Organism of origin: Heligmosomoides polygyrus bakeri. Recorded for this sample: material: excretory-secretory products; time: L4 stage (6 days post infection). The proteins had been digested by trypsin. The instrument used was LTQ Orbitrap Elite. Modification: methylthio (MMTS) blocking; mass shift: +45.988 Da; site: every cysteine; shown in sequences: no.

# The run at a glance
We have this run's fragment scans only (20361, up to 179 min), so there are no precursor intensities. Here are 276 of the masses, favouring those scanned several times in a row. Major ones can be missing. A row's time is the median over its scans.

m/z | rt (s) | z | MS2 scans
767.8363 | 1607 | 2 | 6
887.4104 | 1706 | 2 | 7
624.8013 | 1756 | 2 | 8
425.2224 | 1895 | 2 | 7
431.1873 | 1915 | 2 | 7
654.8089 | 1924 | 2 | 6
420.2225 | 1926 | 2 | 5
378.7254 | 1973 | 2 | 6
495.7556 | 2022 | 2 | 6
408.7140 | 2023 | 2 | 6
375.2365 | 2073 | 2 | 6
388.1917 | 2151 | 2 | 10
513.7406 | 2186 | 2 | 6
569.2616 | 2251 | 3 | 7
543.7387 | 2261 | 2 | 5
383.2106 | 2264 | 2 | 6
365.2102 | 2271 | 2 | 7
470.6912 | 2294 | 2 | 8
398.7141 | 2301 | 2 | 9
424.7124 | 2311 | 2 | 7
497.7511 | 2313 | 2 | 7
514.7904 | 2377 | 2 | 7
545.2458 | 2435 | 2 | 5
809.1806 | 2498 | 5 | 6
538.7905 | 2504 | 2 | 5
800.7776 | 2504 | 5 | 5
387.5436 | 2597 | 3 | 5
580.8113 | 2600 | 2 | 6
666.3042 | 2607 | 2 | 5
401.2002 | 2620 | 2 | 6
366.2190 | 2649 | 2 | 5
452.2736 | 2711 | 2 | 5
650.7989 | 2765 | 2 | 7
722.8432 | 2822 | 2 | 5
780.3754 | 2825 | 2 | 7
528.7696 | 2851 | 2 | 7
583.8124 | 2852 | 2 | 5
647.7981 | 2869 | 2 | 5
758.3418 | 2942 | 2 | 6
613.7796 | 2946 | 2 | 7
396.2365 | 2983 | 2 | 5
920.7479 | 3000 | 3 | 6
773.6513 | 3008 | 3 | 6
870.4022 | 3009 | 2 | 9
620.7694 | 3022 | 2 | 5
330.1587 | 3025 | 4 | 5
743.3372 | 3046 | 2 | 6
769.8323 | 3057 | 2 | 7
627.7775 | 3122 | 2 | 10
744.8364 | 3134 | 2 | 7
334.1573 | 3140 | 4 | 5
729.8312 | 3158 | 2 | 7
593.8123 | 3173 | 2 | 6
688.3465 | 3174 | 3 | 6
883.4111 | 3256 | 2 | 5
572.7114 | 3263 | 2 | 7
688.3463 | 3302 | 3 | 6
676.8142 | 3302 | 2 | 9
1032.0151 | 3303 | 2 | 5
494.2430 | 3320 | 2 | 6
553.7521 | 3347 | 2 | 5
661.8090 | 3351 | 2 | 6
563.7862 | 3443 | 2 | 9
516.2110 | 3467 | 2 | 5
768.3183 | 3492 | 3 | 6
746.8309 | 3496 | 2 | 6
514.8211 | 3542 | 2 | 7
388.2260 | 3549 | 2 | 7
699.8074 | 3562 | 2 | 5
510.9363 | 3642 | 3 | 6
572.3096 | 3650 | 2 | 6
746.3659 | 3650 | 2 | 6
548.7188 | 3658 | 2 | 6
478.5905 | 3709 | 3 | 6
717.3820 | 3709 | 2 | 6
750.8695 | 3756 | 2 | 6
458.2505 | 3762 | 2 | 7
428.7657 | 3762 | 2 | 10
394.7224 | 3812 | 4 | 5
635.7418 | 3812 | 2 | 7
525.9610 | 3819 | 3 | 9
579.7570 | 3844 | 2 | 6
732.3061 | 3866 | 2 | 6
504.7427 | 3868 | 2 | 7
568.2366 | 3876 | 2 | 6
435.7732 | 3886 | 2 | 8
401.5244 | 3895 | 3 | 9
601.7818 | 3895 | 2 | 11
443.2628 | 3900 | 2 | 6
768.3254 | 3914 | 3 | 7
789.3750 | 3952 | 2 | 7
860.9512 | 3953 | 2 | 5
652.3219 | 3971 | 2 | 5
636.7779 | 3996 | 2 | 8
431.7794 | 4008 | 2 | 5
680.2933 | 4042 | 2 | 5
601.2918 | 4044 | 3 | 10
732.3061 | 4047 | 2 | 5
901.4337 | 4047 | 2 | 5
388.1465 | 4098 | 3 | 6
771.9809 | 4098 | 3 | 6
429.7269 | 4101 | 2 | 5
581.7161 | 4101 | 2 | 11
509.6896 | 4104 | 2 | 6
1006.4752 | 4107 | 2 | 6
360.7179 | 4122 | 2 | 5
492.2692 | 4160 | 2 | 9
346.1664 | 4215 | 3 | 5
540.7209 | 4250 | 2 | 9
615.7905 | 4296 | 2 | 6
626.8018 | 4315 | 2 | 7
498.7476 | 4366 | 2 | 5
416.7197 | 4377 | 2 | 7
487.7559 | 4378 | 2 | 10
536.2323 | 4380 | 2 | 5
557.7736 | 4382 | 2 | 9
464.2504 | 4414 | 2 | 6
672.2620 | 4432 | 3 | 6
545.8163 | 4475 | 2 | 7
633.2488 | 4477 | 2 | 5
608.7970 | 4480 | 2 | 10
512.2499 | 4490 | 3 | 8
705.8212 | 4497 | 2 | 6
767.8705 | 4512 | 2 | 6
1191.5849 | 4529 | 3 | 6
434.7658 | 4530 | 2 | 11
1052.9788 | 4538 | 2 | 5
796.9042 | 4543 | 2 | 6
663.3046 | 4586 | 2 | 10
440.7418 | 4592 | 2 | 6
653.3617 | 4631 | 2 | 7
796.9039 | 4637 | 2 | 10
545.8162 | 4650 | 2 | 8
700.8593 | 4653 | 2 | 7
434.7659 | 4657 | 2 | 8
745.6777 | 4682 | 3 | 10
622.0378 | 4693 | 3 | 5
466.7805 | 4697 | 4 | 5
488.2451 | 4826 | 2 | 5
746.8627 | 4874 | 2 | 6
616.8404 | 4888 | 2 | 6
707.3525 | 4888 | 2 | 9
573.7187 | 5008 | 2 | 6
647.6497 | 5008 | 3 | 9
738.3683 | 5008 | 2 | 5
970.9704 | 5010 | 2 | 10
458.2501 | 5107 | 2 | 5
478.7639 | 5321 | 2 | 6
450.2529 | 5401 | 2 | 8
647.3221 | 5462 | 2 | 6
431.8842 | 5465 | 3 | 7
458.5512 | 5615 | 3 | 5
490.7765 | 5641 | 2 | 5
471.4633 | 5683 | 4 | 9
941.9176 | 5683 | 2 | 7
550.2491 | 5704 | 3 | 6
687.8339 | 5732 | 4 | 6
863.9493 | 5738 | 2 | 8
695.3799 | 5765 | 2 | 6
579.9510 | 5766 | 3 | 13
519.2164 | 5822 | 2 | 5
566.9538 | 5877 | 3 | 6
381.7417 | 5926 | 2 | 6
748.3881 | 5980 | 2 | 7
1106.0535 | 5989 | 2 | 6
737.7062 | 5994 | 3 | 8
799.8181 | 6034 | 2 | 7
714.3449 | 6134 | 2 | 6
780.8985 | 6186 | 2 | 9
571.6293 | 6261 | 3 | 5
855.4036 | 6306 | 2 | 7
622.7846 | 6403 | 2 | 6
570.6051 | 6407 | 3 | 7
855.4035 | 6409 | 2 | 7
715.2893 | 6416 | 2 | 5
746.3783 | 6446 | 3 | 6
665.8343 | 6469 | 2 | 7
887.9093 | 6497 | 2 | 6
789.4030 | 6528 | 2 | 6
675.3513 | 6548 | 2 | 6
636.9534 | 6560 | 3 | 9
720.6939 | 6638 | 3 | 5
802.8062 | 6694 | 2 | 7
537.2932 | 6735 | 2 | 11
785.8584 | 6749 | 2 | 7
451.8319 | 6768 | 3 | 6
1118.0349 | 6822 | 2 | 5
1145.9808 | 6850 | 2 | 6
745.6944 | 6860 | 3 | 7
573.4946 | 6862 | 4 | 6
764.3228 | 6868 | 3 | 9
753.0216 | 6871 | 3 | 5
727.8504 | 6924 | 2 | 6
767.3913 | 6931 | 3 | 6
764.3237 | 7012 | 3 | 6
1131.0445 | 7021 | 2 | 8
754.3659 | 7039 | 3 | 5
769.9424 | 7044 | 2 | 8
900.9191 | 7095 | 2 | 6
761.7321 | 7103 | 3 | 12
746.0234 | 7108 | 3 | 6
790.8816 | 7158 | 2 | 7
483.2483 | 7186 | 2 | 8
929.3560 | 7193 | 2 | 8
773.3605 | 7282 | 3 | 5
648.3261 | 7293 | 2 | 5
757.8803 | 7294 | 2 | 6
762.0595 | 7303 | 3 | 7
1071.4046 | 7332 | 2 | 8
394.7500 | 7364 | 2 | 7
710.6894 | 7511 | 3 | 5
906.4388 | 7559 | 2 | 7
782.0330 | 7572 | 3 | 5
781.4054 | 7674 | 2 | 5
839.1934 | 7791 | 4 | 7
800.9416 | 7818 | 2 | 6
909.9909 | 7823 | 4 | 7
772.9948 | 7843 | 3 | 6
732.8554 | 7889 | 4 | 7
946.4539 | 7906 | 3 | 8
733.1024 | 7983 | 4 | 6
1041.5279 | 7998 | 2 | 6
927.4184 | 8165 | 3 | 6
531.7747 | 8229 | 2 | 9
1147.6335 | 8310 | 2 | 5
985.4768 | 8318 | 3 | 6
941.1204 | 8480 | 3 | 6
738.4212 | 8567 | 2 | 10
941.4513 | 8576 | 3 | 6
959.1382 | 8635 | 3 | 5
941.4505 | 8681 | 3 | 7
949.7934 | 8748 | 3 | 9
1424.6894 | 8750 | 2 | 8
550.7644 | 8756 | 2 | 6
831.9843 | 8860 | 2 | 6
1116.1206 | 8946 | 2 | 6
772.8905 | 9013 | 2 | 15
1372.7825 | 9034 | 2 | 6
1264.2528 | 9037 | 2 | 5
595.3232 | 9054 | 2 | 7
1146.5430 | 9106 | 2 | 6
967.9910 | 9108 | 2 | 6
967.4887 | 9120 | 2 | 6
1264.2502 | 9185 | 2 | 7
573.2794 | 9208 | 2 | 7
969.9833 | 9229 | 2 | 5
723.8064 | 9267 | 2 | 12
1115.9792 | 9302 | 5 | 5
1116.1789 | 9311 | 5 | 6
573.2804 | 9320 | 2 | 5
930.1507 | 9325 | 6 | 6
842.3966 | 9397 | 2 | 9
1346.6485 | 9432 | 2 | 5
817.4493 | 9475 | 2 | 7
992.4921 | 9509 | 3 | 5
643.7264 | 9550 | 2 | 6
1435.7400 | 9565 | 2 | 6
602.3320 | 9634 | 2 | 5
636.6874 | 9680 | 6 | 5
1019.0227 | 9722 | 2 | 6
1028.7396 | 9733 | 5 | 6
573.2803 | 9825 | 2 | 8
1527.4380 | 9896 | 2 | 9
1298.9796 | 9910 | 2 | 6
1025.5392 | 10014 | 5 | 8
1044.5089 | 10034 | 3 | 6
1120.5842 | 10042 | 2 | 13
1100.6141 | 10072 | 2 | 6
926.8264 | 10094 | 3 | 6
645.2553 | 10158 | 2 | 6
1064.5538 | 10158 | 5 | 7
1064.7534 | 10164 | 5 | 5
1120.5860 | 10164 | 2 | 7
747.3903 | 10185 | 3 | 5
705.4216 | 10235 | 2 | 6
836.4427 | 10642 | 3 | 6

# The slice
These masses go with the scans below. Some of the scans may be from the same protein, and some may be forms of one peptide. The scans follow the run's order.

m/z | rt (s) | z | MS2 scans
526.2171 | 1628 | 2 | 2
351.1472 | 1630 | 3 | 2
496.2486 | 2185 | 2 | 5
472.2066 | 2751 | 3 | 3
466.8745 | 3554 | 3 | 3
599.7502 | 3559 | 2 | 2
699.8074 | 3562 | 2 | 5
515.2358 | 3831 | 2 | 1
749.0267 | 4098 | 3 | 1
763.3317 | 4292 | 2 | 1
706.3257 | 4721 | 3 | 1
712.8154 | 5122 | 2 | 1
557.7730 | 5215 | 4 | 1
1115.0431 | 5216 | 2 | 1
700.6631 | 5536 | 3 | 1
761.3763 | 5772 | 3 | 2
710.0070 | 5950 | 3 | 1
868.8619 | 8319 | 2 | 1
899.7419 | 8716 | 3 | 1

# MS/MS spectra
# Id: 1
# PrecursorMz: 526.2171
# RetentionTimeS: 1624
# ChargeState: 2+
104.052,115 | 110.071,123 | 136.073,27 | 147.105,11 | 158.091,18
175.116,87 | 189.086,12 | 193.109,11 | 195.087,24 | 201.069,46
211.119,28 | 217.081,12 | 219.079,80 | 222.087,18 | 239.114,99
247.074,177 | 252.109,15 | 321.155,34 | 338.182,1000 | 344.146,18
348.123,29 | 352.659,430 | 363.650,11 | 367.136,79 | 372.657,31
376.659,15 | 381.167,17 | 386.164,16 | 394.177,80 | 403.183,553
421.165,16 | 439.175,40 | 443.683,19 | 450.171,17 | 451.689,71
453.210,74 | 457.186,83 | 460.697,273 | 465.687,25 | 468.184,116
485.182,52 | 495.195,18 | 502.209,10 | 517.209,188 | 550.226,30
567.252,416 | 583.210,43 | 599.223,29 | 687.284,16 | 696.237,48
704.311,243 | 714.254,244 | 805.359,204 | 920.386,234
Assignments:
mz,ion
104.05,immonium M
110.07,immonium H
136.07,immonium Y
158.09,y1-NH3
189.09,DT-CO internal
211.12,TH-CO internal
217.08,DT internal
219.08,a2
239.11,TH internal
247.07,b2
252.11,HN internal
321.16,y2-NH3
338.18,y2
344.15,y5-NH3++
348.12,b3
352.66,y5++
367.14,HND internal
394.18,y6-H2O++
403.18,y6++
451.69,y7-H2O++
453.21,y3
457.19,a4
460.70,y7++
468.18,DTHN internal
485.18,b4
517.21,p-H2O++
550.23,y4-NH3
567.25,y4
599.22,b5
687.28,y5-NH3
696.24,b6-H2O
704.31,y5
714.25,b6
805.36,y6
920.39,y7
Peptide matches:
#1 MDTHNDYR	99%
From: Venom allergen/ancylostoma secreted protein-like 7 isoform 3 (G4XWX6)

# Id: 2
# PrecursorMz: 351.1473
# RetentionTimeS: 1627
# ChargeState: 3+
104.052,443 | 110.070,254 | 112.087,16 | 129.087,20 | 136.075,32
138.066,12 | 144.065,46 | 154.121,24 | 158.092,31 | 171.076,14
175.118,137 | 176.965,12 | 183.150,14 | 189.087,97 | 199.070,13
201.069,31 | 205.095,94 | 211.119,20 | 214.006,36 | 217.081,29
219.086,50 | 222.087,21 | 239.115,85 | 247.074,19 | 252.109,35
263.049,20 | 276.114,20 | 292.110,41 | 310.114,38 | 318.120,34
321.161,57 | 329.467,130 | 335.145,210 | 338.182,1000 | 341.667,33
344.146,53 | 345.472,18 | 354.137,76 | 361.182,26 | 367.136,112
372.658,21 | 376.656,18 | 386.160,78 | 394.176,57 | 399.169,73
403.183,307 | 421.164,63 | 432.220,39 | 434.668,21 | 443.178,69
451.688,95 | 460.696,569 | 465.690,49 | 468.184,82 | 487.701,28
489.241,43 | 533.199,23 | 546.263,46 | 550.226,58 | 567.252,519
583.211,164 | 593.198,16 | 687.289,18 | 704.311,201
The same neutral mass as scan 1, at another charge and at about the same time. Shared peaks include scan 1's b2, y2, y4, y5, y6++ and y7++.
Assignments:
mz,ion
104.05,immonium M
110.07,immonium H
112.09,immonium R-NH3
136.08,immonium Y
158.09,y1-NH3
175.12,y1
189.09,DT-CO internal
199.07,DT-H2O internal
211.12,TH-CO internal
217.08,DT internal
239.12,TH internal
247.07,b2
252.11,HN internal
338.18,y2
344.15,y5-NH3++
345.47,p-NH3+++
367.14,HND internal
394.18,y6-H2O++
403.18,y6++
451.69,y7-H2O++
460.70,y7++
468.18,DTHN internal
550.23,y4-NH3
567.25,y4
687.29,y5-NH3
704.31,y5
Peptide matches:
#1 MDTHNDYR	99%
From: Venom allergen/ancylostoma secreted protein-like 7 isoform 3 (G4XWX6)

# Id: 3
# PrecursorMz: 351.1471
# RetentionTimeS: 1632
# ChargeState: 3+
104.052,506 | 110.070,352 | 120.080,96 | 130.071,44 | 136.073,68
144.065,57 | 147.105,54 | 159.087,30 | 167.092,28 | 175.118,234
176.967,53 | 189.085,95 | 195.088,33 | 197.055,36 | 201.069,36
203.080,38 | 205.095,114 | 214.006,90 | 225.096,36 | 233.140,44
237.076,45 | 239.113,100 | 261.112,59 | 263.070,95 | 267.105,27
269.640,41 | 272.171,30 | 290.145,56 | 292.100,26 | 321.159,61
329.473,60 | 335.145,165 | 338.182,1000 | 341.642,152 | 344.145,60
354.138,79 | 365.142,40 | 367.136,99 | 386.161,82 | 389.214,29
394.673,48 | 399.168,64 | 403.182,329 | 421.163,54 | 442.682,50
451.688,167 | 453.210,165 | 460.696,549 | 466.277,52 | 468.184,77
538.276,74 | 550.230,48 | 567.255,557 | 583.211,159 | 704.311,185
Same neutral mass as scan 1, in a different charge state and at about the same time. Recurring here: that scan's y2, y3, y4, y5, y6++ and y7++.
Assignments:
mz,ion
104.05,immonium M
110.07,immonium H
136.07,immonium Y
175.12,y1
239.11,TH internal
321.16,y2-NH3
338.18,y2
344.15,y5-NH3++
354.14,DTH internal
367.14,HND internal
394.67,y6-NH3++
403.18,y6++
451.69,y7-H2O++
453.21,y3
460.70,y7++
468.18,DTHN internal
550.23,y4-NH3
567.26,y4
704.31,y5
Peptide matches:
#1 MDTHNDYR	99%
From: Venom allergen/ancylostoma secreted protein-like 7 isoform 3 (G4XWX6)

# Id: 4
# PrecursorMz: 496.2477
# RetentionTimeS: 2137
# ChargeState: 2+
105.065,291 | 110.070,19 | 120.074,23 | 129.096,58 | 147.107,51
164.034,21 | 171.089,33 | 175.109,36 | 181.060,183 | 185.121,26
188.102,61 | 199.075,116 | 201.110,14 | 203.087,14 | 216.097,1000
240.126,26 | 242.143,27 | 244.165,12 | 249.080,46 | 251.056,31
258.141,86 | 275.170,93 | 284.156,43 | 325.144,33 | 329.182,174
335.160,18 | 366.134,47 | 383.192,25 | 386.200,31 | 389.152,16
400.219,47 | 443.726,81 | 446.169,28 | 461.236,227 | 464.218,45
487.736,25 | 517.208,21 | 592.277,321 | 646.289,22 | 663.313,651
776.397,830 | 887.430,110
Assignments:
mz,ion
188.10,a2
203.09,AM internal
216.10,b2
275.17,y2
329.18,b3
383.19,b4-NH3
389.15,AMGQ[Deamidated] internal
400.22,b4
446.17,MGQ[Deamidated]Q internal
461.24,y4
487.74,p-NH3++
592.28,y5
646.29,y6-NH3
663.31,y6
776.40,y7
887.43,y8-NH3
Peptide matches:
#1 SQLAMGQ[Deamidated]QK	90%
From: Venom allergen/ancylostoma secreted protein-like 7 isoform 3 (G4XWX6)

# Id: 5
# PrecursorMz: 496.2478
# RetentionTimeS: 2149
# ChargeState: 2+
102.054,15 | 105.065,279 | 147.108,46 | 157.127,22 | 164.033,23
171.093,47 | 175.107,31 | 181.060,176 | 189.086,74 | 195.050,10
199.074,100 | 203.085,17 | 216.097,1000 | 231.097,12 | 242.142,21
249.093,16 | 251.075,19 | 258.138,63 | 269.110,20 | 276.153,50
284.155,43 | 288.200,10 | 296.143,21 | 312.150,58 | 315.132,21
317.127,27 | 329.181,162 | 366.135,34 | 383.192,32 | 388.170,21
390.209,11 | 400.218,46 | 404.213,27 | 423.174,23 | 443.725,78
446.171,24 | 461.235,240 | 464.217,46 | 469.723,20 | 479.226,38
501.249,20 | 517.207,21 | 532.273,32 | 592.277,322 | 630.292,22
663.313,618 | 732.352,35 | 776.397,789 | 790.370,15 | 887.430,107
The same precursor as scan 4 and at about the same time. A modification may sit on another residue here, which would move the fragments between the two sites. The peaks in common include that scan's b2, b3, b4, y4, y5, y6 and y7.
Assignments:
mz,ion
199.07,b2-NH3
203.09,AM internal
216.10,b2
276.15,y2
315.13,GQQ[Deamidated] internal
317.13,MGQ internal
329.18,b3
383.19,b4-NH3
400.22,b4
404.21,y3
446.17,MGQQ[Deamidated] internal
461.24,y4
592.28,y5
663.31,y6
776.40,y7
887.43,y8-NH3
Peptide matches:
#1 SQLAMGQQ[Deamidated]K	95%
From: Venom allergen/ancylostoma secreted protein-like 7 isoform 3 (G4XWX6)

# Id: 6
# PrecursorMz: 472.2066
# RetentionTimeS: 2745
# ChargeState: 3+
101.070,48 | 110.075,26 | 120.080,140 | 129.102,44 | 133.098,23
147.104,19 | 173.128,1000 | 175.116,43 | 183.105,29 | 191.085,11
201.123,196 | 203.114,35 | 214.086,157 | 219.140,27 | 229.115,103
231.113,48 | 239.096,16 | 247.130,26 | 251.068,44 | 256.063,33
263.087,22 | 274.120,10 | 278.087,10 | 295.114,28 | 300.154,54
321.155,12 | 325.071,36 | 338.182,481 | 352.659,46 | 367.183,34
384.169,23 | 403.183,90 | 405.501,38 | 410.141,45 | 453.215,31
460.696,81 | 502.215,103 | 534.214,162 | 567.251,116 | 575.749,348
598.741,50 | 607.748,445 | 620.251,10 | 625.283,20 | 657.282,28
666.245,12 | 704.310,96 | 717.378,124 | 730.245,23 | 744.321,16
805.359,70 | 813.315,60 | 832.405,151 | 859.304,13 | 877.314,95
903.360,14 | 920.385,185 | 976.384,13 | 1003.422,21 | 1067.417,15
Compared with scan 2, this peptide measures about 363.18 Da heavier. The peaks in common include scan 2's y2, y4, y5, y6++ and y7++.
Assignments:
mz,ion
120.08,immonium F
173.13,a2
201.12,b2
321.16,y2-NH3
338.18,y2
352.66,y5++
403.18,y6++
405.50,y9+++
410.14,FM[Oxidation]D internal
460.70,y7++
502.22,y8-CH4SO++
534.21,y8++
567.25,y4
575.75,y9-CH4SO++
598.74,y9-H2O++
607.75,y9++
625.28,y10-CH4SO++
657.28,y10++
704.31,y5
805.36,y6
903.36,y7-NH3
920.39,y7
1003.42,y8-CH4SO
1067.42,y8
Peptide matches:
#1 TVFM[Oxidation]DTHNDYR	99%
From: Venom allergen/ancylostoma secreted protein-like 7 isoform 3 (G4XWX6)

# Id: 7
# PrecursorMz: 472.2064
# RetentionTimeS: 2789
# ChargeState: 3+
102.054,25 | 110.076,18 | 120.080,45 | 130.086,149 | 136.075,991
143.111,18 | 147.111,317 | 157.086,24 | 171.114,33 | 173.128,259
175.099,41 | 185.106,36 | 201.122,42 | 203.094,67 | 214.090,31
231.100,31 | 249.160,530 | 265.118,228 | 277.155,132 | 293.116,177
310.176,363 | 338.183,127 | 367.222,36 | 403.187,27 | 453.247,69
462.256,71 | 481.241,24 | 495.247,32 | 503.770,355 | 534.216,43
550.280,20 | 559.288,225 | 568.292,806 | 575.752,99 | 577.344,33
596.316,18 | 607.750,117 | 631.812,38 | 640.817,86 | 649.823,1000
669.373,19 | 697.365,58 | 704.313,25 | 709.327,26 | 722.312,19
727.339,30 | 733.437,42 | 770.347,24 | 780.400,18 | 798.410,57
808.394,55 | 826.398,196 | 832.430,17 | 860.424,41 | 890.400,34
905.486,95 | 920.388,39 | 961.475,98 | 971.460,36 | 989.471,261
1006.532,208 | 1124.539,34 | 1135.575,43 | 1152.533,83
The same precursor as scan 6. The peaks in common include that scan's b2, y2, y5, y6++, y7, y8++ and y9++.
Assignments:
mz,ion
120.08,immonium F
136.08,immonium Y
173.13,a2
201.12,b2
338.18,y2
403.19,y6++
534.22,y8++
575.75,y9-CH4SO++
607.75,y9++
704.31,y5
920.39,y7
Peptide matches:
#1 TVFM[Oxidation]DTHNDYR	75%
From: Venom allergen/ancylostoma secreted protein-like 7 isoform 3 (G4XWX6), if the peptide is right

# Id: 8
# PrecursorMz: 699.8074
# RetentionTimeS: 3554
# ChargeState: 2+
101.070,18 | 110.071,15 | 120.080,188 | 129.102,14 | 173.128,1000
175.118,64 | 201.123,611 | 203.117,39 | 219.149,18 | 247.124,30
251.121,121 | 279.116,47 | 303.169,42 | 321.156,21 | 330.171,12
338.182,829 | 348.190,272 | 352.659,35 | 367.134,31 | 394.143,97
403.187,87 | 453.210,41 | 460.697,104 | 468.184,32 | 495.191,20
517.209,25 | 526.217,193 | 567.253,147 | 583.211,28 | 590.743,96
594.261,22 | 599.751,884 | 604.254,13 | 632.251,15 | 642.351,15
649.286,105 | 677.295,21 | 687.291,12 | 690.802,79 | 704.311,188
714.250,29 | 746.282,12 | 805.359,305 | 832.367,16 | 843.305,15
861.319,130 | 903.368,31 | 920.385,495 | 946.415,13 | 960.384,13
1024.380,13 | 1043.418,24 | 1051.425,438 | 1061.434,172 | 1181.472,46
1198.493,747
Relative to scan 6, the neutral mass is about 16.00 Da lighter. Recurring here: scan 6's y2, y4, y5, y5++, y6, y6++, y7 and y7++. Moved by the same mass, divided by the ion's charge: scan 6's y8 to 1051.43, y8++ to 526.22, y9++ to 599.75, y10++ to 649.29.
Assignments:
mz,ion
110.07,immonium H
120.08,immonium F
173.13,a2
175.12,y1
201.12,b2
251.12,FM-CO internal
279.12,FM internal
321.16,y2-NH3
338.18,y2
348.19,b3
352.66,y5++
367.13,HND internal
394.14,FMD internal
403.19,y6++
453.21,y3
460.70,y7++
468.18,DTHN internal
495.19,FMDT internal
517.21,y8-H2O++
526.22,y8++
567.25,y4
590.74,y9-H2O++
594.26,b5
599.75,y9++
649.29,y10++
677.30,b6-H2O
687.29,y5-NH3
690.80,p-H2O++
704.31,y5
805.36,y6
832.37,b7
903.37,y7-NH3
920.39,y7
946.42,b8
1043.42,b9-H2O
1051.43,y8
1061.43,b9
1181.47,y9-NH3
1198.49,y9
Peptide matches:
#1 TVFMDTHNDYR	99%
From: Venom allergen/ancylostoma secreted protein-like 7 isoform 3 (G4XWX6)

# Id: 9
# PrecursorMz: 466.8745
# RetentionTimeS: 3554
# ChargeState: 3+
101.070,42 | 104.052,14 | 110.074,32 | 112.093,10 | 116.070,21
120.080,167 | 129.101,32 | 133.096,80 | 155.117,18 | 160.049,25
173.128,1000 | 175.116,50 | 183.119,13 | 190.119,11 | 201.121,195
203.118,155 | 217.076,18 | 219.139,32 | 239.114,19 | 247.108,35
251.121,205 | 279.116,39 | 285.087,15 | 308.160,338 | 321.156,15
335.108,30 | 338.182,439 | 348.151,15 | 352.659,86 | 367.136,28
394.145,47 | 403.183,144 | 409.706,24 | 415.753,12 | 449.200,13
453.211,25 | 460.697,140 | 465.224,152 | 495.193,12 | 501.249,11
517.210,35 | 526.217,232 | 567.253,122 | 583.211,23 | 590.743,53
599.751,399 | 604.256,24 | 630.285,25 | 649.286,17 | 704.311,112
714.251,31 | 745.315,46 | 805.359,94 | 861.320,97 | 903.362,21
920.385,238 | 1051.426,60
Same neutral mass as scan 8, in a different charge state and at about the same time. The peaks in common include scan 8's y6, y6++, y7, y7++, y8, y8++, y9++ and y10++.
Assignments:
mz,ion
104.05,immonium M
120.08,immonium F
173.13,a2
201.12,b2
239.11,TH internal
251.12,FM-CO internal
279.12,FM internal
321.16,y2-NH3
338.18,y2
352.66,y5++
367.14,HND internal
394.15,FMD internal
403.18,y6++
453.21,y3
460.70,y7++
495.19,FMDT internal
517.21,y8-H2O++
526.22,y8++
567.25,y4
590.74,y9-H2O++
599.75,y9++
649.29,y10++
704.31,y5
805.36,y6
903.36,y7-NH3
920.39,y7
1051.43,y8
Peptide matches:
#1 TVFMDTHNDYR	99%
From: Venom allergen/ancylostoma secreted protein-like 7 isoform 3 (G4XWX6)

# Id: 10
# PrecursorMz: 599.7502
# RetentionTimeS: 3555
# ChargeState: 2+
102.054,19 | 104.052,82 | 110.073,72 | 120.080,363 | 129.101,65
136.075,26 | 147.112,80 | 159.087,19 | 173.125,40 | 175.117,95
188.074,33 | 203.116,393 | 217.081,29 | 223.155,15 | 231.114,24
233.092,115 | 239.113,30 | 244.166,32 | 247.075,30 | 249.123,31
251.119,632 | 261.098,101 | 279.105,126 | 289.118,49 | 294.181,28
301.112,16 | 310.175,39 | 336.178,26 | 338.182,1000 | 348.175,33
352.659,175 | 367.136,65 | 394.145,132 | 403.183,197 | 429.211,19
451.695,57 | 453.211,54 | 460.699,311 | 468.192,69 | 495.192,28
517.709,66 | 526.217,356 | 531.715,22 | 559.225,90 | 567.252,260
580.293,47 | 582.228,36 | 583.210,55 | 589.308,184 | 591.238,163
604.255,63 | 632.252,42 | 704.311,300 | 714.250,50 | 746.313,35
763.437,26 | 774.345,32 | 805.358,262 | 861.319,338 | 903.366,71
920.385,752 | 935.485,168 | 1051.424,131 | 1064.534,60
Relative to scan 2, this peptide measures about 147.07 Da heavier. The peaks in common include scan 2's y1, y2, y4, y5, y6++ and y7++. Shifted by that mass: scan 2's b2 to 394.15 (b3 here).
Assignments:
mz,ion
104.05,immonium M
110.07,immonium H
120.08,immonium F
136.08,immonium Y
175.12,y1
217.08,DT internal
239.11,TH internal
247.08,MD internal
251.12,a2
338.18,y2
352.66,y5++
367.14,HND internal
394.15,b3
403.18,y6++
451.70,y7-H2O++
453.21,y3
460.70,y7++
495.19,b4
526.22,y8++
567.25,y4
591.24,p-NH3++
604.26,a5
632.25,b5
704.31,y5
805.36,y6
861.32,b7
903.37,y7-NH3
920.39,y7
1051.42,y8
Peptide matches:
#1 FMDTHNDYR	99%
From: Venom allergen/ancylostoma secreted protein-like 7 isoform 3 (G4XWX6)

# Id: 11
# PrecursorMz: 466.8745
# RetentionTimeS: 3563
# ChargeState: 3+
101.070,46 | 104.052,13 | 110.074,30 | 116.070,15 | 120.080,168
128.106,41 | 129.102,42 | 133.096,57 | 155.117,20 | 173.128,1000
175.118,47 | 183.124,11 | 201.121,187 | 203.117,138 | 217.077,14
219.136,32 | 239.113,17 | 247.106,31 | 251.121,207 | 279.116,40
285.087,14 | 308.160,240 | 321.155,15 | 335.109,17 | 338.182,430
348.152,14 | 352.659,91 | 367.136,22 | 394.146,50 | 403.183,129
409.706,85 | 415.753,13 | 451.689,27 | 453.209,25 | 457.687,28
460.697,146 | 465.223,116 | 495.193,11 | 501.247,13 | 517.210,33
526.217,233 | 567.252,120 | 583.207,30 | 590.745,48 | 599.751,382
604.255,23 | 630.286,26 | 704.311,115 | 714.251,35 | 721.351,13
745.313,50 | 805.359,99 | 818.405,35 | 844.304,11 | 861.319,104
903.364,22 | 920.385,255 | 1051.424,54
Same precursor as scan 9 and at about the same time. Recurring here: scan 9's y5++, y6, y6++, y7, y7++, y8, y8++ and y9++.
Assignments:
mz,ion
104.05,immonium M
110.07,immonium H
120.08,immonium F
173.13,a2
175.12,y1
201.12,b2
239.11,TH internal
251.12,FM-CO internal
279.12,FM internal
321.16,y2-NH3
338.18,y2
352.66,y5++
367.14,HND internal
394.15,FMD internal
403.18,y6++
451.69,y7-H2O++
453.21,y3
460.70,y7++
495.19,FMDT internal
517.21,y8-H2O++
526.22,y8++
567.25,y4
590.75,y9-H2O++
599.75,y9++
704.31,y5
805.36,y6
903.36,y7-NH3
920.39,y7
1051.42,y8
Peptide matches:
#1 TVFMDTHNDYR	99%
From: Venom allergen/ancylostoma secreted protein-like 7 isoform 3 (G4XWX6)

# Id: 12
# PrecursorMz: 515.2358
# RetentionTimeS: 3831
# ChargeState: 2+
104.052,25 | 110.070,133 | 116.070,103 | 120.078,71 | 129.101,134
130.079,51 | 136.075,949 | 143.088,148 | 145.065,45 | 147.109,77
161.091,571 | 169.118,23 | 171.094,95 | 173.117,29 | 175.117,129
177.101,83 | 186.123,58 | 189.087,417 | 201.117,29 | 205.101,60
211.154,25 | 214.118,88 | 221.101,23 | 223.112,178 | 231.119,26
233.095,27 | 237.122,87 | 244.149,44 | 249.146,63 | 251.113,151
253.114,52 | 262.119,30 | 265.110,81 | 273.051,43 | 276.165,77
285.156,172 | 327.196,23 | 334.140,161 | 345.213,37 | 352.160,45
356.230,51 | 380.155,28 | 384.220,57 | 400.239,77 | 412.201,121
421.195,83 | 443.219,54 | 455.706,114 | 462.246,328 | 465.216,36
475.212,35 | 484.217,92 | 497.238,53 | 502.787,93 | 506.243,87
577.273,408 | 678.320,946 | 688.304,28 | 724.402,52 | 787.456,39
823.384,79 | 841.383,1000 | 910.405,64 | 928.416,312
Assignments:
mz,ion
136.08,immonium Y
161.09,a2
175.12,y1
189.09,b2
276.17,y2
334.14,b3-H2O
421.20,y6++
455.71,y7-H2O++
462.25,y3
577.27,y4
678.32,y5
841.38,y6
910.41,y7-H2O
928.42,y7
Peptide matches:
#1 TSYTDWTR	99%
From: Venom allergen/ancylostoma secreted protein-like 7 isoform 3 (G4XWX6)

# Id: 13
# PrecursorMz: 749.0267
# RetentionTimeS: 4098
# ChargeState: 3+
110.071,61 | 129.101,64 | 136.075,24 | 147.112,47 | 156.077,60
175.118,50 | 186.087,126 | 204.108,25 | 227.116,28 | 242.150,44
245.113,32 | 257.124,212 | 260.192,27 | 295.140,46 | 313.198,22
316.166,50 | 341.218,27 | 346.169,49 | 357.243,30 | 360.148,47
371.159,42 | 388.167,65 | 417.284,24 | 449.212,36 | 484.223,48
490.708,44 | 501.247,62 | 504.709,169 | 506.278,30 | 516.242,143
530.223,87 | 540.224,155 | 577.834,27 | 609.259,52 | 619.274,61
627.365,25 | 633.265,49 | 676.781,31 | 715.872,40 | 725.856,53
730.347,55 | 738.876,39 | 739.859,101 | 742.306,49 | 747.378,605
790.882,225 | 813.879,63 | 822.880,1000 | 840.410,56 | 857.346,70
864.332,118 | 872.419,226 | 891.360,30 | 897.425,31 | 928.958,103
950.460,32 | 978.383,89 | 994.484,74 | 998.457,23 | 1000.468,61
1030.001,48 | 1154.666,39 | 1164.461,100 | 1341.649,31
Assignments:
mz,ion
110.07,immonium H
129.10,y1-H2O
147.11,y1
186.09,b2
257.12,b3
388.17,b4
417.28,y4
484.22,b5-NH3
501.25,b5
790.88,y15-CH4SO++
813.88,y15-H2O++
822.88,y15++
872.42,y16++
928.96,y17++
994.48,y18++
1000.47,y9
1030.00,y19++
Peptide matches:
#1 ANAMLVPM[Oxidation]DATITHDDDAAKK as its M+1 isotope	75%
#2 ANAMLVP[Oxidation]MDATITHDDDAAKK as its M+1 isotope	15%
From: Venom allergen/ancylostoma secreted protein-like 7 isoform 3 (G4XWX6)

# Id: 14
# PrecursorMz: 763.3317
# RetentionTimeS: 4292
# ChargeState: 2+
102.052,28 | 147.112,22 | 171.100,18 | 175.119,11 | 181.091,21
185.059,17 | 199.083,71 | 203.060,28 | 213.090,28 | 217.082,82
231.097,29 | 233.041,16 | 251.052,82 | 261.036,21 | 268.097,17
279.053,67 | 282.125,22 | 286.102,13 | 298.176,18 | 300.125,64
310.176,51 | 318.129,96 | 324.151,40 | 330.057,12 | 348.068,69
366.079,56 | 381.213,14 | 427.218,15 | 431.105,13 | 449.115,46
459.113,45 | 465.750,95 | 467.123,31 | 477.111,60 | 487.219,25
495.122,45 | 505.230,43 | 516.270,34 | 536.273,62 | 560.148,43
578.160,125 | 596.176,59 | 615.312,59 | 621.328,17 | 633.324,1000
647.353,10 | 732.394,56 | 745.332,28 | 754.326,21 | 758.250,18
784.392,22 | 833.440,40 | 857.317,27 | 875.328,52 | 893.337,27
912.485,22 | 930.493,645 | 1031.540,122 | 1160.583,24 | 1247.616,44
Assignments:
mz,ion
147.11,y1
217.08,SE internal
231.10,ET internal
251.05,a2
261.04,b2-H2O
298.18,PTV internal
310.18,y2
318.13,SET internal
348.07,b3-H2O
366.08,b3
465.75,y8++
467.12,a4
477.11,b4-H2O
487.22,PPEY internal
495.12,b4
516.27,y9++
536.27,y4
578.16,b5-H2O
615.31,y5-H2O
621.33,PTVPPE internal
633.32,y5
732.39,y6
754.33,p-H2O++
833.44,y7
875.33,b8-H2O
893.34,b8
912.49,y8-H2O
930.49,y8
1031.54,y9
1160.58,y10
1247.62,y11
Peptide matches:
#1 ECSETPTVPPEYK	99%
From: Venom allergen/ancylostoma secreted protein-like 7 isoform 3 (G4XWX6)

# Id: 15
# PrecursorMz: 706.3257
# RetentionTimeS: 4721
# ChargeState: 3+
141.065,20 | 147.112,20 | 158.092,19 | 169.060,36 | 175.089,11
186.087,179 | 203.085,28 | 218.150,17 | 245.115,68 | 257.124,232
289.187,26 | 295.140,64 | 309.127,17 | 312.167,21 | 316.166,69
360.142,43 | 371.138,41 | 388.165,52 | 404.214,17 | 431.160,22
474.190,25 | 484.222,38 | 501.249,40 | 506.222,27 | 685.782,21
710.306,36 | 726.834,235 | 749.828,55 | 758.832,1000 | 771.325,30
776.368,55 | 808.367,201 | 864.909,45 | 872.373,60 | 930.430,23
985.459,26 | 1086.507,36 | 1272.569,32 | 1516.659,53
Assignments:
mz,ion
147.11,y1
158.09,a2
169.06,b2-NH3
175.09,AM-CO internal
186.09,b2
203.09,AM internal
218.15,y2
257.12,b3
289.19,y3
309.13,y6-NH3++
316.17,AML internal
371.14,b4-NH3
388.17,b4
404.21,y4
431.16,PM[Oxidation]DA internal
484.22,b5-NH3
501.25,b5
710.31,y13++
726.83,y14-CH4SO++
749.83,y14-H2O++
758.83,y14++
771.33,y7
776.37,y15-CH4SO++
808.37,y15++
864.91,y16++
872.37,y8
930.43,y17++
985.46,y9
1086.51,y10
1272.57,y12
1516.66,y14
Peptide matches:
#1 ANAMLVPM[Oxidation]DATITHDDDAAK as its M+1 isotope	95%
From: Venom allergen/ancylostoma secreted protein-like 7 isoform 3 (G4XWX6)

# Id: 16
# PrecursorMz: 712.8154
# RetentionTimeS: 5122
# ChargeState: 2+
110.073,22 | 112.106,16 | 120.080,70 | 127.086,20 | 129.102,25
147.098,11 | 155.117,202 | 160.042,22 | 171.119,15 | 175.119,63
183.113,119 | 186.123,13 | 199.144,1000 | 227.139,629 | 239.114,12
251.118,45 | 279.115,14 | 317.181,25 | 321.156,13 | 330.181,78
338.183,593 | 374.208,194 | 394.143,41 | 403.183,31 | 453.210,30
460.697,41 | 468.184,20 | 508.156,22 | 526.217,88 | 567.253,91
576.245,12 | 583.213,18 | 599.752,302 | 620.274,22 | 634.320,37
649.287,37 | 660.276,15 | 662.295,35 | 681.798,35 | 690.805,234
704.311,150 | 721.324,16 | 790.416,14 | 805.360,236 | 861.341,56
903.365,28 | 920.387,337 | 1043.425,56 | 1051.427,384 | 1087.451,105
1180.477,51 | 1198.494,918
Against scan 9, this peptide measures about 26.01 Da heavier. Shared peaks include that scan's y6, y6++, y7, y7++, y8, y8++, y9++ and y10++. Moved by the same mass: that scan's b2 to 227.14.
Assignments:
mz,ion
110.07,immonium H
120.08,immonium F
175.12,y1
199.14,a2
227.14,b2
239.11,TH internal
279.12,FM internal
321.16,y2-NH3
338.18,y2
374.21,b3
394.14,FMD internal
403.18,y6++
453.21,y3
460.70,y7++
468.18,DTHN internal
526.22,y8++
567.25,y4
599.75,y9++
620.27,b5
649.29,y10++
704.31,y5
721.32,b6
805.36,y6
903.37,y7-NH3
920.39,y7
1051.43,y8
1087.45,b9
1180.48,y9-H2O
1198.49,y9
Peptide matches:
#1 [Delta:H(2)C(2)]-TVFMDTHNDYR	75%
From: Venom allergen/ancylostoma secreted protein-like 7 isoform 3 (G4XWX6), if the peptide is right

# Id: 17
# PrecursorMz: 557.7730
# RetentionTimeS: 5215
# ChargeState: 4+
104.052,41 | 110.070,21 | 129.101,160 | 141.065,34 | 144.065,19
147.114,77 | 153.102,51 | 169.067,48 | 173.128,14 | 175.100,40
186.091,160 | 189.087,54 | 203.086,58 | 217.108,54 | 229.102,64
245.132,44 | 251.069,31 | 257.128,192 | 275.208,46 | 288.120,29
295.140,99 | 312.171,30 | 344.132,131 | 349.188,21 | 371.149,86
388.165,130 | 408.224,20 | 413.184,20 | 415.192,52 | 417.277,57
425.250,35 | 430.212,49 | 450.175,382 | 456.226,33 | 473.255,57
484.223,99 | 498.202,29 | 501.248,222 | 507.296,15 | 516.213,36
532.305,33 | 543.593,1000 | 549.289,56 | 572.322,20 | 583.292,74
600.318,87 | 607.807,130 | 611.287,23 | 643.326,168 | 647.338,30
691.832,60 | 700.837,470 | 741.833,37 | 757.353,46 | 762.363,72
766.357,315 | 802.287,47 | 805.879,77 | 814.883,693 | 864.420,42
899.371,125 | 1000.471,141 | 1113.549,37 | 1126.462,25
Assignments:
mz,ion
104.05,immonium M
110.07,immonium H
129.10,y1-H2O
147.11,y1
186.09,b2
203.09,AM internal
229.10,PM internal
245.13,ML internal
257.13,b3
275.21,y2
288.12,DAT internal
388.17,b4
417.28,y4
430.21,NAML internal
473.26,a5
484.22,b5-NH3
501.25,b5
516.21,PMDAT internal
532.31,y5
543.59,y15+++
572.32,a6
583.29,b6-NH3
600.32,b6
607.81,y11++
643.33,y12++
647.34,y6
691.83,y13-H2O++
700.84,y13++
757.35,y14-H2O++
762.36,y7
766.36,y14++
805.88,y15-H2O++
814.88,y15++
864.42,y16++
1000.47,y9
1113.55,y10
Peptide matches:
#1 ANAMLVPMDATITHDDDAAKK	99%
From: Venom allergen/ancylostoma secreted protein-like 7 isoform 3 (G4XWX6)

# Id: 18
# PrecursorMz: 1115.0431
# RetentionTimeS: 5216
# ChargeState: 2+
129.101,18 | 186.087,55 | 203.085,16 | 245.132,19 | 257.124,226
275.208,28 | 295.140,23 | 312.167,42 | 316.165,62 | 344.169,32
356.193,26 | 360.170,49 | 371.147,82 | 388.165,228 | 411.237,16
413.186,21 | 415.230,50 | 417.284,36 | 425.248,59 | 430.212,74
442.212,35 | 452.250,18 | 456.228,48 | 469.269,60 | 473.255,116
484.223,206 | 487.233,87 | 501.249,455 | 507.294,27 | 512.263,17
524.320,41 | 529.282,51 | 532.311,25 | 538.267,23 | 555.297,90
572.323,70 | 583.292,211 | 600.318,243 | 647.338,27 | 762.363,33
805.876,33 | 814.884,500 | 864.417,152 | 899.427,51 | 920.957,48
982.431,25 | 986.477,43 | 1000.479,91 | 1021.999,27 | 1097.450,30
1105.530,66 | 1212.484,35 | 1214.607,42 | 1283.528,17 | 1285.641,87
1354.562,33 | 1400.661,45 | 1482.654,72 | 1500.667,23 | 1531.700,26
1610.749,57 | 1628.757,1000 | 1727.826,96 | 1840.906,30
Assignments:
mz,ion
129.10,y1-H2O
186.09,b2
203.09,AM internal
245.13,ML internal
257.12,b3
275.21,y2
360.17,a4
388.17,b4
417.28,y4
430.21,NAML internal
473.26,a5
484.22,b5-NH3
501.25,b5
532.31,y5
572.32,a6
583.29,b6-NH3
600.32,b6
647.34,y6
762.36,y7
805.88,y15-H2O++
814.88,y15++
864.42,y16++
899.43,y8
920.96,y17++
986.48,y18++
1000.48,y9
1022.00,y19++
1105.53,p-H2O++
1214.61,y11
1285.64,y12
1400.66,y13
1531.70,y14
1610.75,y15-H2O
1628.76,y15
1727.83,y16
1840.91,y17
Peptide matches:
#1 ANAMLVPMDATITHDDDAAKK as its M+1 isotope	99%
From: Venom allergen/ancylostoma secreted protein-like 7 isoform 3 (G4XWX6)

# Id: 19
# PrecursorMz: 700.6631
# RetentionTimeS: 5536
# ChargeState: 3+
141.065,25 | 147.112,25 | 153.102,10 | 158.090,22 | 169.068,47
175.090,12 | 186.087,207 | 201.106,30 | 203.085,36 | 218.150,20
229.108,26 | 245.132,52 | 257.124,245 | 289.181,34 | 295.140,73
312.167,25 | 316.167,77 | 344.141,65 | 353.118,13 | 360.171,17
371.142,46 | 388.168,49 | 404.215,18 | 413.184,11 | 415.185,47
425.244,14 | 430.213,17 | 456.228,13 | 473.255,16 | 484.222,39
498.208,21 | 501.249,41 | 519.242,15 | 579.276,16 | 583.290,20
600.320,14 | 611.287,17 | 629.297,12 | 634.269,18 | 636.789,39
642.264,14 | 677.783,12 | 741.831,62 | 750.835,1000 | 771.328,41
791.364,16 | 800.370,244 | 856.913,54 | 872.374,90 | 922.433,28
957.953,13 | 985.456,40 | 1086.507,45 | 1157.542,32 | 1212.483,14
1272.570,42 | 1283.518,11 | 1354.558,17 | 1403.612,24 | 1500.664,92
Against scan 17, the neutral mass is about 128.10 Da lighter. The peaks in common include that scan's b2, b3, b4, b5, b6 and y1. Moved by the same mass: scan 17's y5 to 404.22 (y4 here), y6 to 519.24 (y5 here), y7 to 634.27 (y6 here), y9 to 872.37 (y8 here), y10 to 985.46 (y9 here).
Assignments:
mz,ion
147.11,y1
158.09,a2
175.09,AM-CO internal
186.09,b2
203.09,AM internal
218.15,y2
245.13,ML internal
257.12,b3
316.17,AML internal
360.17,a4
371.14,b4-NH3
388.17,b4
404.22,y4
430.21,NAML internal
473.26,a5
484.22,b5-NH3
501.25,b5
519.24,y5
579.28,y11++
583.29,b6-NH3
600.32,b6
629.30,PMDATI internal
634.27,y6
636.79,y12++
741.83,y14-H2O++
750.84,y14++
771.33,y7
800.37,y15++
856.91,y16++
872.37,y8
922.43,y17++
957.95,y18++
985.46,y9
1086.51,y10
1157.54,y11
1272.57,y12
1403.61,y13
1500.66,y14
Peptide matches:
#1 ANAMLVPMDATITHDDDAAK	99%
From: Venom allergen/ancylostoma secreted protein-like 7 isoform 3 (G4XWX6)

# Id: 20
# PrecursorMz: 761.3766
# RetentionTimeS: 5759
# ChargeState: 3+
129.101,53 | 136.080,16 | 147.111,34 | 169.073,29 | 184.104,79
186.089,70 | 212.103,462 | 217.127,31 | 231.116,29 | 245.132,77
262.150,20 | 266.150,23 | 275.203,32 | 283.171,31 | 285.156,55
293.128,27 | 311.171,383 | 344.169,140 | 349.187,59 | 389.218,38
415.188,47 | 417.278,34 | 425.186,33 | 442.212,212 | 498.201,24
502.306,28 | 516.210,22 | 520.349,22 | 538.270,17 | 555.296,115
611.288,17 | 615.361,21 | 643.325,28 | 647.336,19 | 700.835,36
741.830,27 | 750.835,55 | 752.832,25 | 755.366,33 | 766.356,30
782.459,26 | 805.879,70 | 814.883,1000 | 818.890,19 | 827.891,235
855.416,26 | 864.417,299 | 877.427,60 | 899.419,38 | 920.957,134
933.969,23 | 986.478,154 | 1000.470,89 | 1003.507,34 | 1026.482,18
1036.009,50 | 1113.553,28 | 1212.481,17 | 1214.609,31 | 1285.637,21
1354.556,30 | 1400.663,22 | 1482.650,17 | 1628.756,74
Assignments:
mz,ion
129.10,y1-H2O
147.11,y1
212.10,b2
231.12,VM internal
245.13,ML internal
311.17,b3
417.28,y4
425.19,b4-NH3
442.21,b4
516.21,PMDAT internal
538.27,b5-NH3
555.30,b5
643.33,y12++
647.34,y6
700.84,y13++
755.37,p-H2O+++
766.36,y14++
805.88,y15-H2O++
814.88,y15++
855.42,y16-H2O++
864.42,y16++
899.42,y8
920.96,y17++
986.48,y18++
1000.47,y9
1036.01,y19++
1113.55,y10
1214.61,y11
1285.64,y12
1400.66,y13
1628.76,y15
Peptide matches:
#1 [Delta:H(2)C(2)]-ANVMLVPMDATITHDDDAAKK	80%
From: a variant or close relative of Venom allergen/ancylostoma secreted protein-like 7 isoform 3 (G4XWX6), if the peptide is right

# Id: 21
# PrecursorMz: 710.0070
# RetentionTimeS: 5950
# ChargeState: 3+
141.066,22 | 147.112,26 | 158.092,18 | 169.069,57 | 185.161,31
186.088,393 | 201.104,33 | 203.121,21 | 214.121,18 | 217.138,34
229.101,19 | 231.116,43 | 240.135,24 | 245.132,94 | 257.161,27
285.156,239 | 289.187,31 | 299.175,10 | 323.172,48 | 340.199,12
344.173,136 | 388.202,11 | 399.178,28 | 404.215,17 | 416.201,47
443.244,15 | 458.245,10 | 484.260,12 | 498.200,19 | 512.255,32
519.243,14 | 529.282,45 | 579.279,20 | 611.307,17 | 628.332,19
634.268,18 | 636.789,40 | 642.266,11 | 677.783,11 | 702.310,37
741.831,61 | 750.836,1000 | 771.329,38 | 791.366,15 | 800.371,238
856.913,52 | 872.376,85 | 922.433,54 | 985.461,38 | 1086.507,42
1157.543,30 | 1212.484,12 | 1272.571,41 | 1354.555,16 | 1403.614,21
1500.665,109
Assignments:
mz,ion
147.11,y1
158.09,a2
186.09,b2
201.10,PM-CO internal
203.12,VM-CO internal
214.12,NV internal
217.14,ML-CO internal
229.10,PM internal
231.12,VM internal
245.13,ML internal
257.16,a3
285.16,b3
289.19,y3
388.20,a4
404.22,y4
416.20,b4
458.25,NVML internal
512.26,b5-NH3
519.24,y5
529.28,b5
579.28,y11++
634.27,y6
636.79,y12++
702.31,y13++
741.83,y14-H2O++
750.84,y14++
771.33,y7
791.37,y15-H2O++
800.37,y15++
856.91,y16++
872.38,y8
922.43,y17++
985.46,y9
1086.51,y10
1157.54,y11
1272.57,y12
1403.61,y13
1500.67,y14
Peptide matches:
#1 ANVMLVPMDATITHDDDAAK	99%
From: a variant or close relative of Venom allergen/ancylostoma secreted protein-like 7 isoform 3 (G4XWX6)

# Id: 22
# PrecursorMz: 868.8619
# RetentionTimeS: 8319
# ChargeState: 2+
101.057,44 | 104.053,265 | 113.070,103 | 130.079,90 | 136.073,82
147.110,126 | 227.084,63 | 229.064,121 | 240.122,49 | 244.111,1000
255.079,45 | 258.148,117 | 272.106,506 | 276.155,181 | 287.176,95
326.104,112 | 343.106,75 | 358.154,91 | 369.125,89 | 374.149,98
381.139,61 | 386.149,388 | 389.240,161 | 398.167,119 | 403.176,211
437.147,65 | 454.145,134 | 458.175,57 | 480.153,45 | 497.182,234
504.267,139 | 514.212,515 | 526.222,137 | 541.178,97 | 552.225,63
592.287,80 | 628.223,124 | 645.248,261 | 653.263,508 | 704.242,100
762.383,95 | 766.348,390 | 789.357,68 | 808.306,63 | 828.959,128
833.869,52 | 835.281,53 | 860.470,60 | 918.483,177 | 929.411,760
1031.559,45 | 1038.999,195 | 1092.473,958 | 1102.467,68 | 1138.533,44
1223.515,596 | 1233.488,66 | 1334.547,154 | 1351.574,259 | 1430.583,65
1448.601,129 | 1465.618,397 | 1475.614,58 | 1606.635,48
Assignments:
mz,ion
104.05,immonium M
113.07,a1
244.11,a2
255.08,b2-NH3
258.15,y2-H2O
272.11,b2
276.16,y2
358.15,a3
369.13,b3-NH3
374.15,MNQ internal
386.15,b3
389.24,y3
458.18,MYY internal
497.18,b4-NH3
504.27,y4
514.21,b4
541.18,YICD internal
628.22,b5-NH3
645.25,b5
653.26,y5
766.35,y6
808.31,b6
929.41,y7
1092.47,y8
1223.52,y9
1334.55,y10-NH3
1351.57,y10
1448.60,y11-NH3
1465.62,y11
Peptide matches:
#1 [Delta:H(2)C(2)]-NMNQMYYICDIEK	50%
From: Venom allergen/ancylostoma secreted protein-like 7 isoform 3 (G4XWX6), if the peptide is right

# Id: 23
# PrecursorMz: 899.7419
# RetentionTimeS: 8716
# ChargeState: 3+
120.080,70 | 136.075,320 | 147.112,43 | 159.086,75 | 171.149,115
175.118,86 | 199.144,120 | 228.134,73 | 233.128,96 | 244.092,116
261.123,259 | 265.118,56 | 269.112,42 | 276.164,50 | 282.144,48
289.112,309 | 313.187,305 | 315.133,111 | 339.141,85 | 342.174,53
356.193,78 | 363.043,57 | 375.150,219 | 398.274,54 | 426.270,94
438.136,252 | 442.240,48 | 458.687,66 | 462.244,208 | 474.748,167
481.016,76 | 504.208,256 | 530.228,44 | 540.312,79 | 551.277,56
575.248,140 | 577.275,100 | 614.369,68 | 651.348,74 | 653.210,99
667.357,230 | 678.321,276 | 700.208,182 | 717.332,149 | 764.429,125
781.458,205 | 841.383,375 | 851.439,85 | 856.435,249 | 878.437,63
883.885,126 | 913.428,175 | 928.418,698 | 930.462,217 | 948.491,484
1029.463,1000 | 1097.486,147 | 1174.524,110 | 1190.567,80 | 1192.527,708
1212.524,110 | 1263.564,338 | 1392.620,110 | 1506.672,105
Assignments:
mz,ion
136.08,immonium Y
171.15,a2
175.12,y1
199.14,b2
228.13,NL internal
233.13,PY-CO internal
244.09,NE internal
261.12,PY internal
265.12,YT internal
276.16,y2
313.19,b3
342.17,NLN internal
356.19,LNQ internal
398.27,a4
426.27,b4
462.24,y3
504.21,PYNE internal
540.31,b5
575.25,PYNEA internal
577.28,y4
651.35,b6-NH3
678.32,y5
764.43,b7-NH3
781.46,b7
841.38,y6
883.89,y14++
913.43,b8-NH3
928.42,y7
930.46,b8
1029.46,y8
1174.52,y9-H2O
1190.57,b10
1192.53,y9
1263.56,y10
1392.62,y11
Peptide matches:
#1 VVNLNQLCPYNEAYTSYTDWTR as its M+1 isotope	99%
From: Venom allergen/ancylostoma secreted protein-like 7 isoform 3 (G4XWX6)

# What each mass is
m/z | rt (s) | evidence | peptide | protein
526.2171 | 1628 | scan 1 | MDTHNDYR | Venom allergen/ancylostoma secreted protein-like 7 isoform 3 (G4XWX6)
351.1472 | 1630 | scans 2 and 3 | MDTHNDYR | Venom allergen/ancylostoma secreted protein-like 7 isoform 3 (G4XWX6)
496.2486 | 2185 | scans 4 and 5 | SQLAMGQQ[Deamidated]K | Venom allergen/ancylostoma secreted protein-like 7 isoform 3 (G4XWX6)
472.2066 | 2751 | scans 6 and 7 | TVFM[Oxidation]DTHNDYR | Venom allergen/ancylostoma secreted protein-like 7 isoform 3 (G4XWX6)
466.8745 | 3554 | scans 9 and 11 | TVFMDTHNDYR | Venom allergen/ancylostoma secreted protein-like 7 isoform 3 (G4XWX6)
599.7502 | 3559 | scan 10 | FMDTHNDYR | Venom allergen/ancylostoma secreted protein-like 7 isoform 3 (G4XWX6)
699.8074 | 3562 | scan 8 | TVFMDTHNDYR | Venom allergen/ancylostoma secreted protein-like 7 isoform 3 (G4XWX6)
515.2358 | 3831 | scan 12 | TSYTDWTR | Venom allergen/ancylostoma secreted protein-like 7 isoform 3 (G4XWX6)
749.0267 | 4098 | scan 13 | ANAMLVPM[Oxidation]DATITHDDDAAKK as its M+1 isotope (site uncertain) | Venom allergen/ancylostoma secreted protein-like 7 isoform 3 (G4XWX6)
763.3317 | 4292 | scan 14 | ECSETPTVPPEYK | Venom allergen/ancylostoma secreted protein-like 7 isoform 3 (G4XWX6)
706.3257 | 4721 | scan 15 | ANAMLVPM[Oxidation]DATITHDDDAAK as its M+1 isotope | Venom allergen/ancylostoma secreted protein-like 7 isoform 3 (G4XWX6)
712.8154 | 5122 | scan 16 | [Delta:H(2)C(2)]-TVFMDTHNDYR (uncertain) | Venom allergen/ancylostoma secreted protein-like 7 isoform 3 (G4XWX6), if the peptide is right
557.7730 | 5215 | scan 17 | ANAMLVPMDATITHDDDAAKK | Venom allergen/ancylostoma secreted protein-like 7 isoform 3 (G4XWX6)
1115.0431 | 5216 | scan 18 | ANAMLVPMDATITHDDDAAKK as its M+1 isotope | Venom allergen/ancylostoma secreted protein-like 7 isoform 3 (G4XWX6)
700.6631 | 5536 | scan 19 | ANAMLVPMDATITHDDDAAK | Venom allergen/ancylostoma secreted protein-like 7 isoform 3 (G4XWX6)
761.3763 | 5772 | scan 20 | [Delta:H(2)C(2)]-ANVMLVPMDATITHDDDAAKK (uncertain) | a variant or close relative of Venom allergen/ancylostoma secreted protein-like 7 isoform 3 (G4XWX6), if the peptide is right
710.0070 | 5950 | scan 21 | ANVMLVPMDATITHDDDAAK | a variant or close relative of Venom allergen/ancylostoma secreted protein-like 7 isoform 3 (G4XWX6)
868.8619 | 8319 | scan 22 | [Delta:H(2)C(2)]-NMNQMYYICDIEK (uncertain) | Venom allergen/ancylostoma secreted protein-like 7 isoform 3 (G4XWX6), if the peptide is right
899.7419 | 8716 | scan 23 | VVNLNQLCPYNEAYTSYTDWTR as its M+1 isotope | Venom allergen/ancylostoma secreted protein-like 7 isoform 3 (G4XWX6)

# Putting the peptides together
- Scans 1, 2, 3, 4, 5, 6, 8, 9, 10, 11, 12, 13, 14, 15, 17, 18, 19, 21 and 23: 10 peptides of Venom allergen/ancylostoma secreted protein-like 7 isoform 3 (G4XWX6) or of its close relatives. Scans 7, 16, 20 and 22 may belong here too.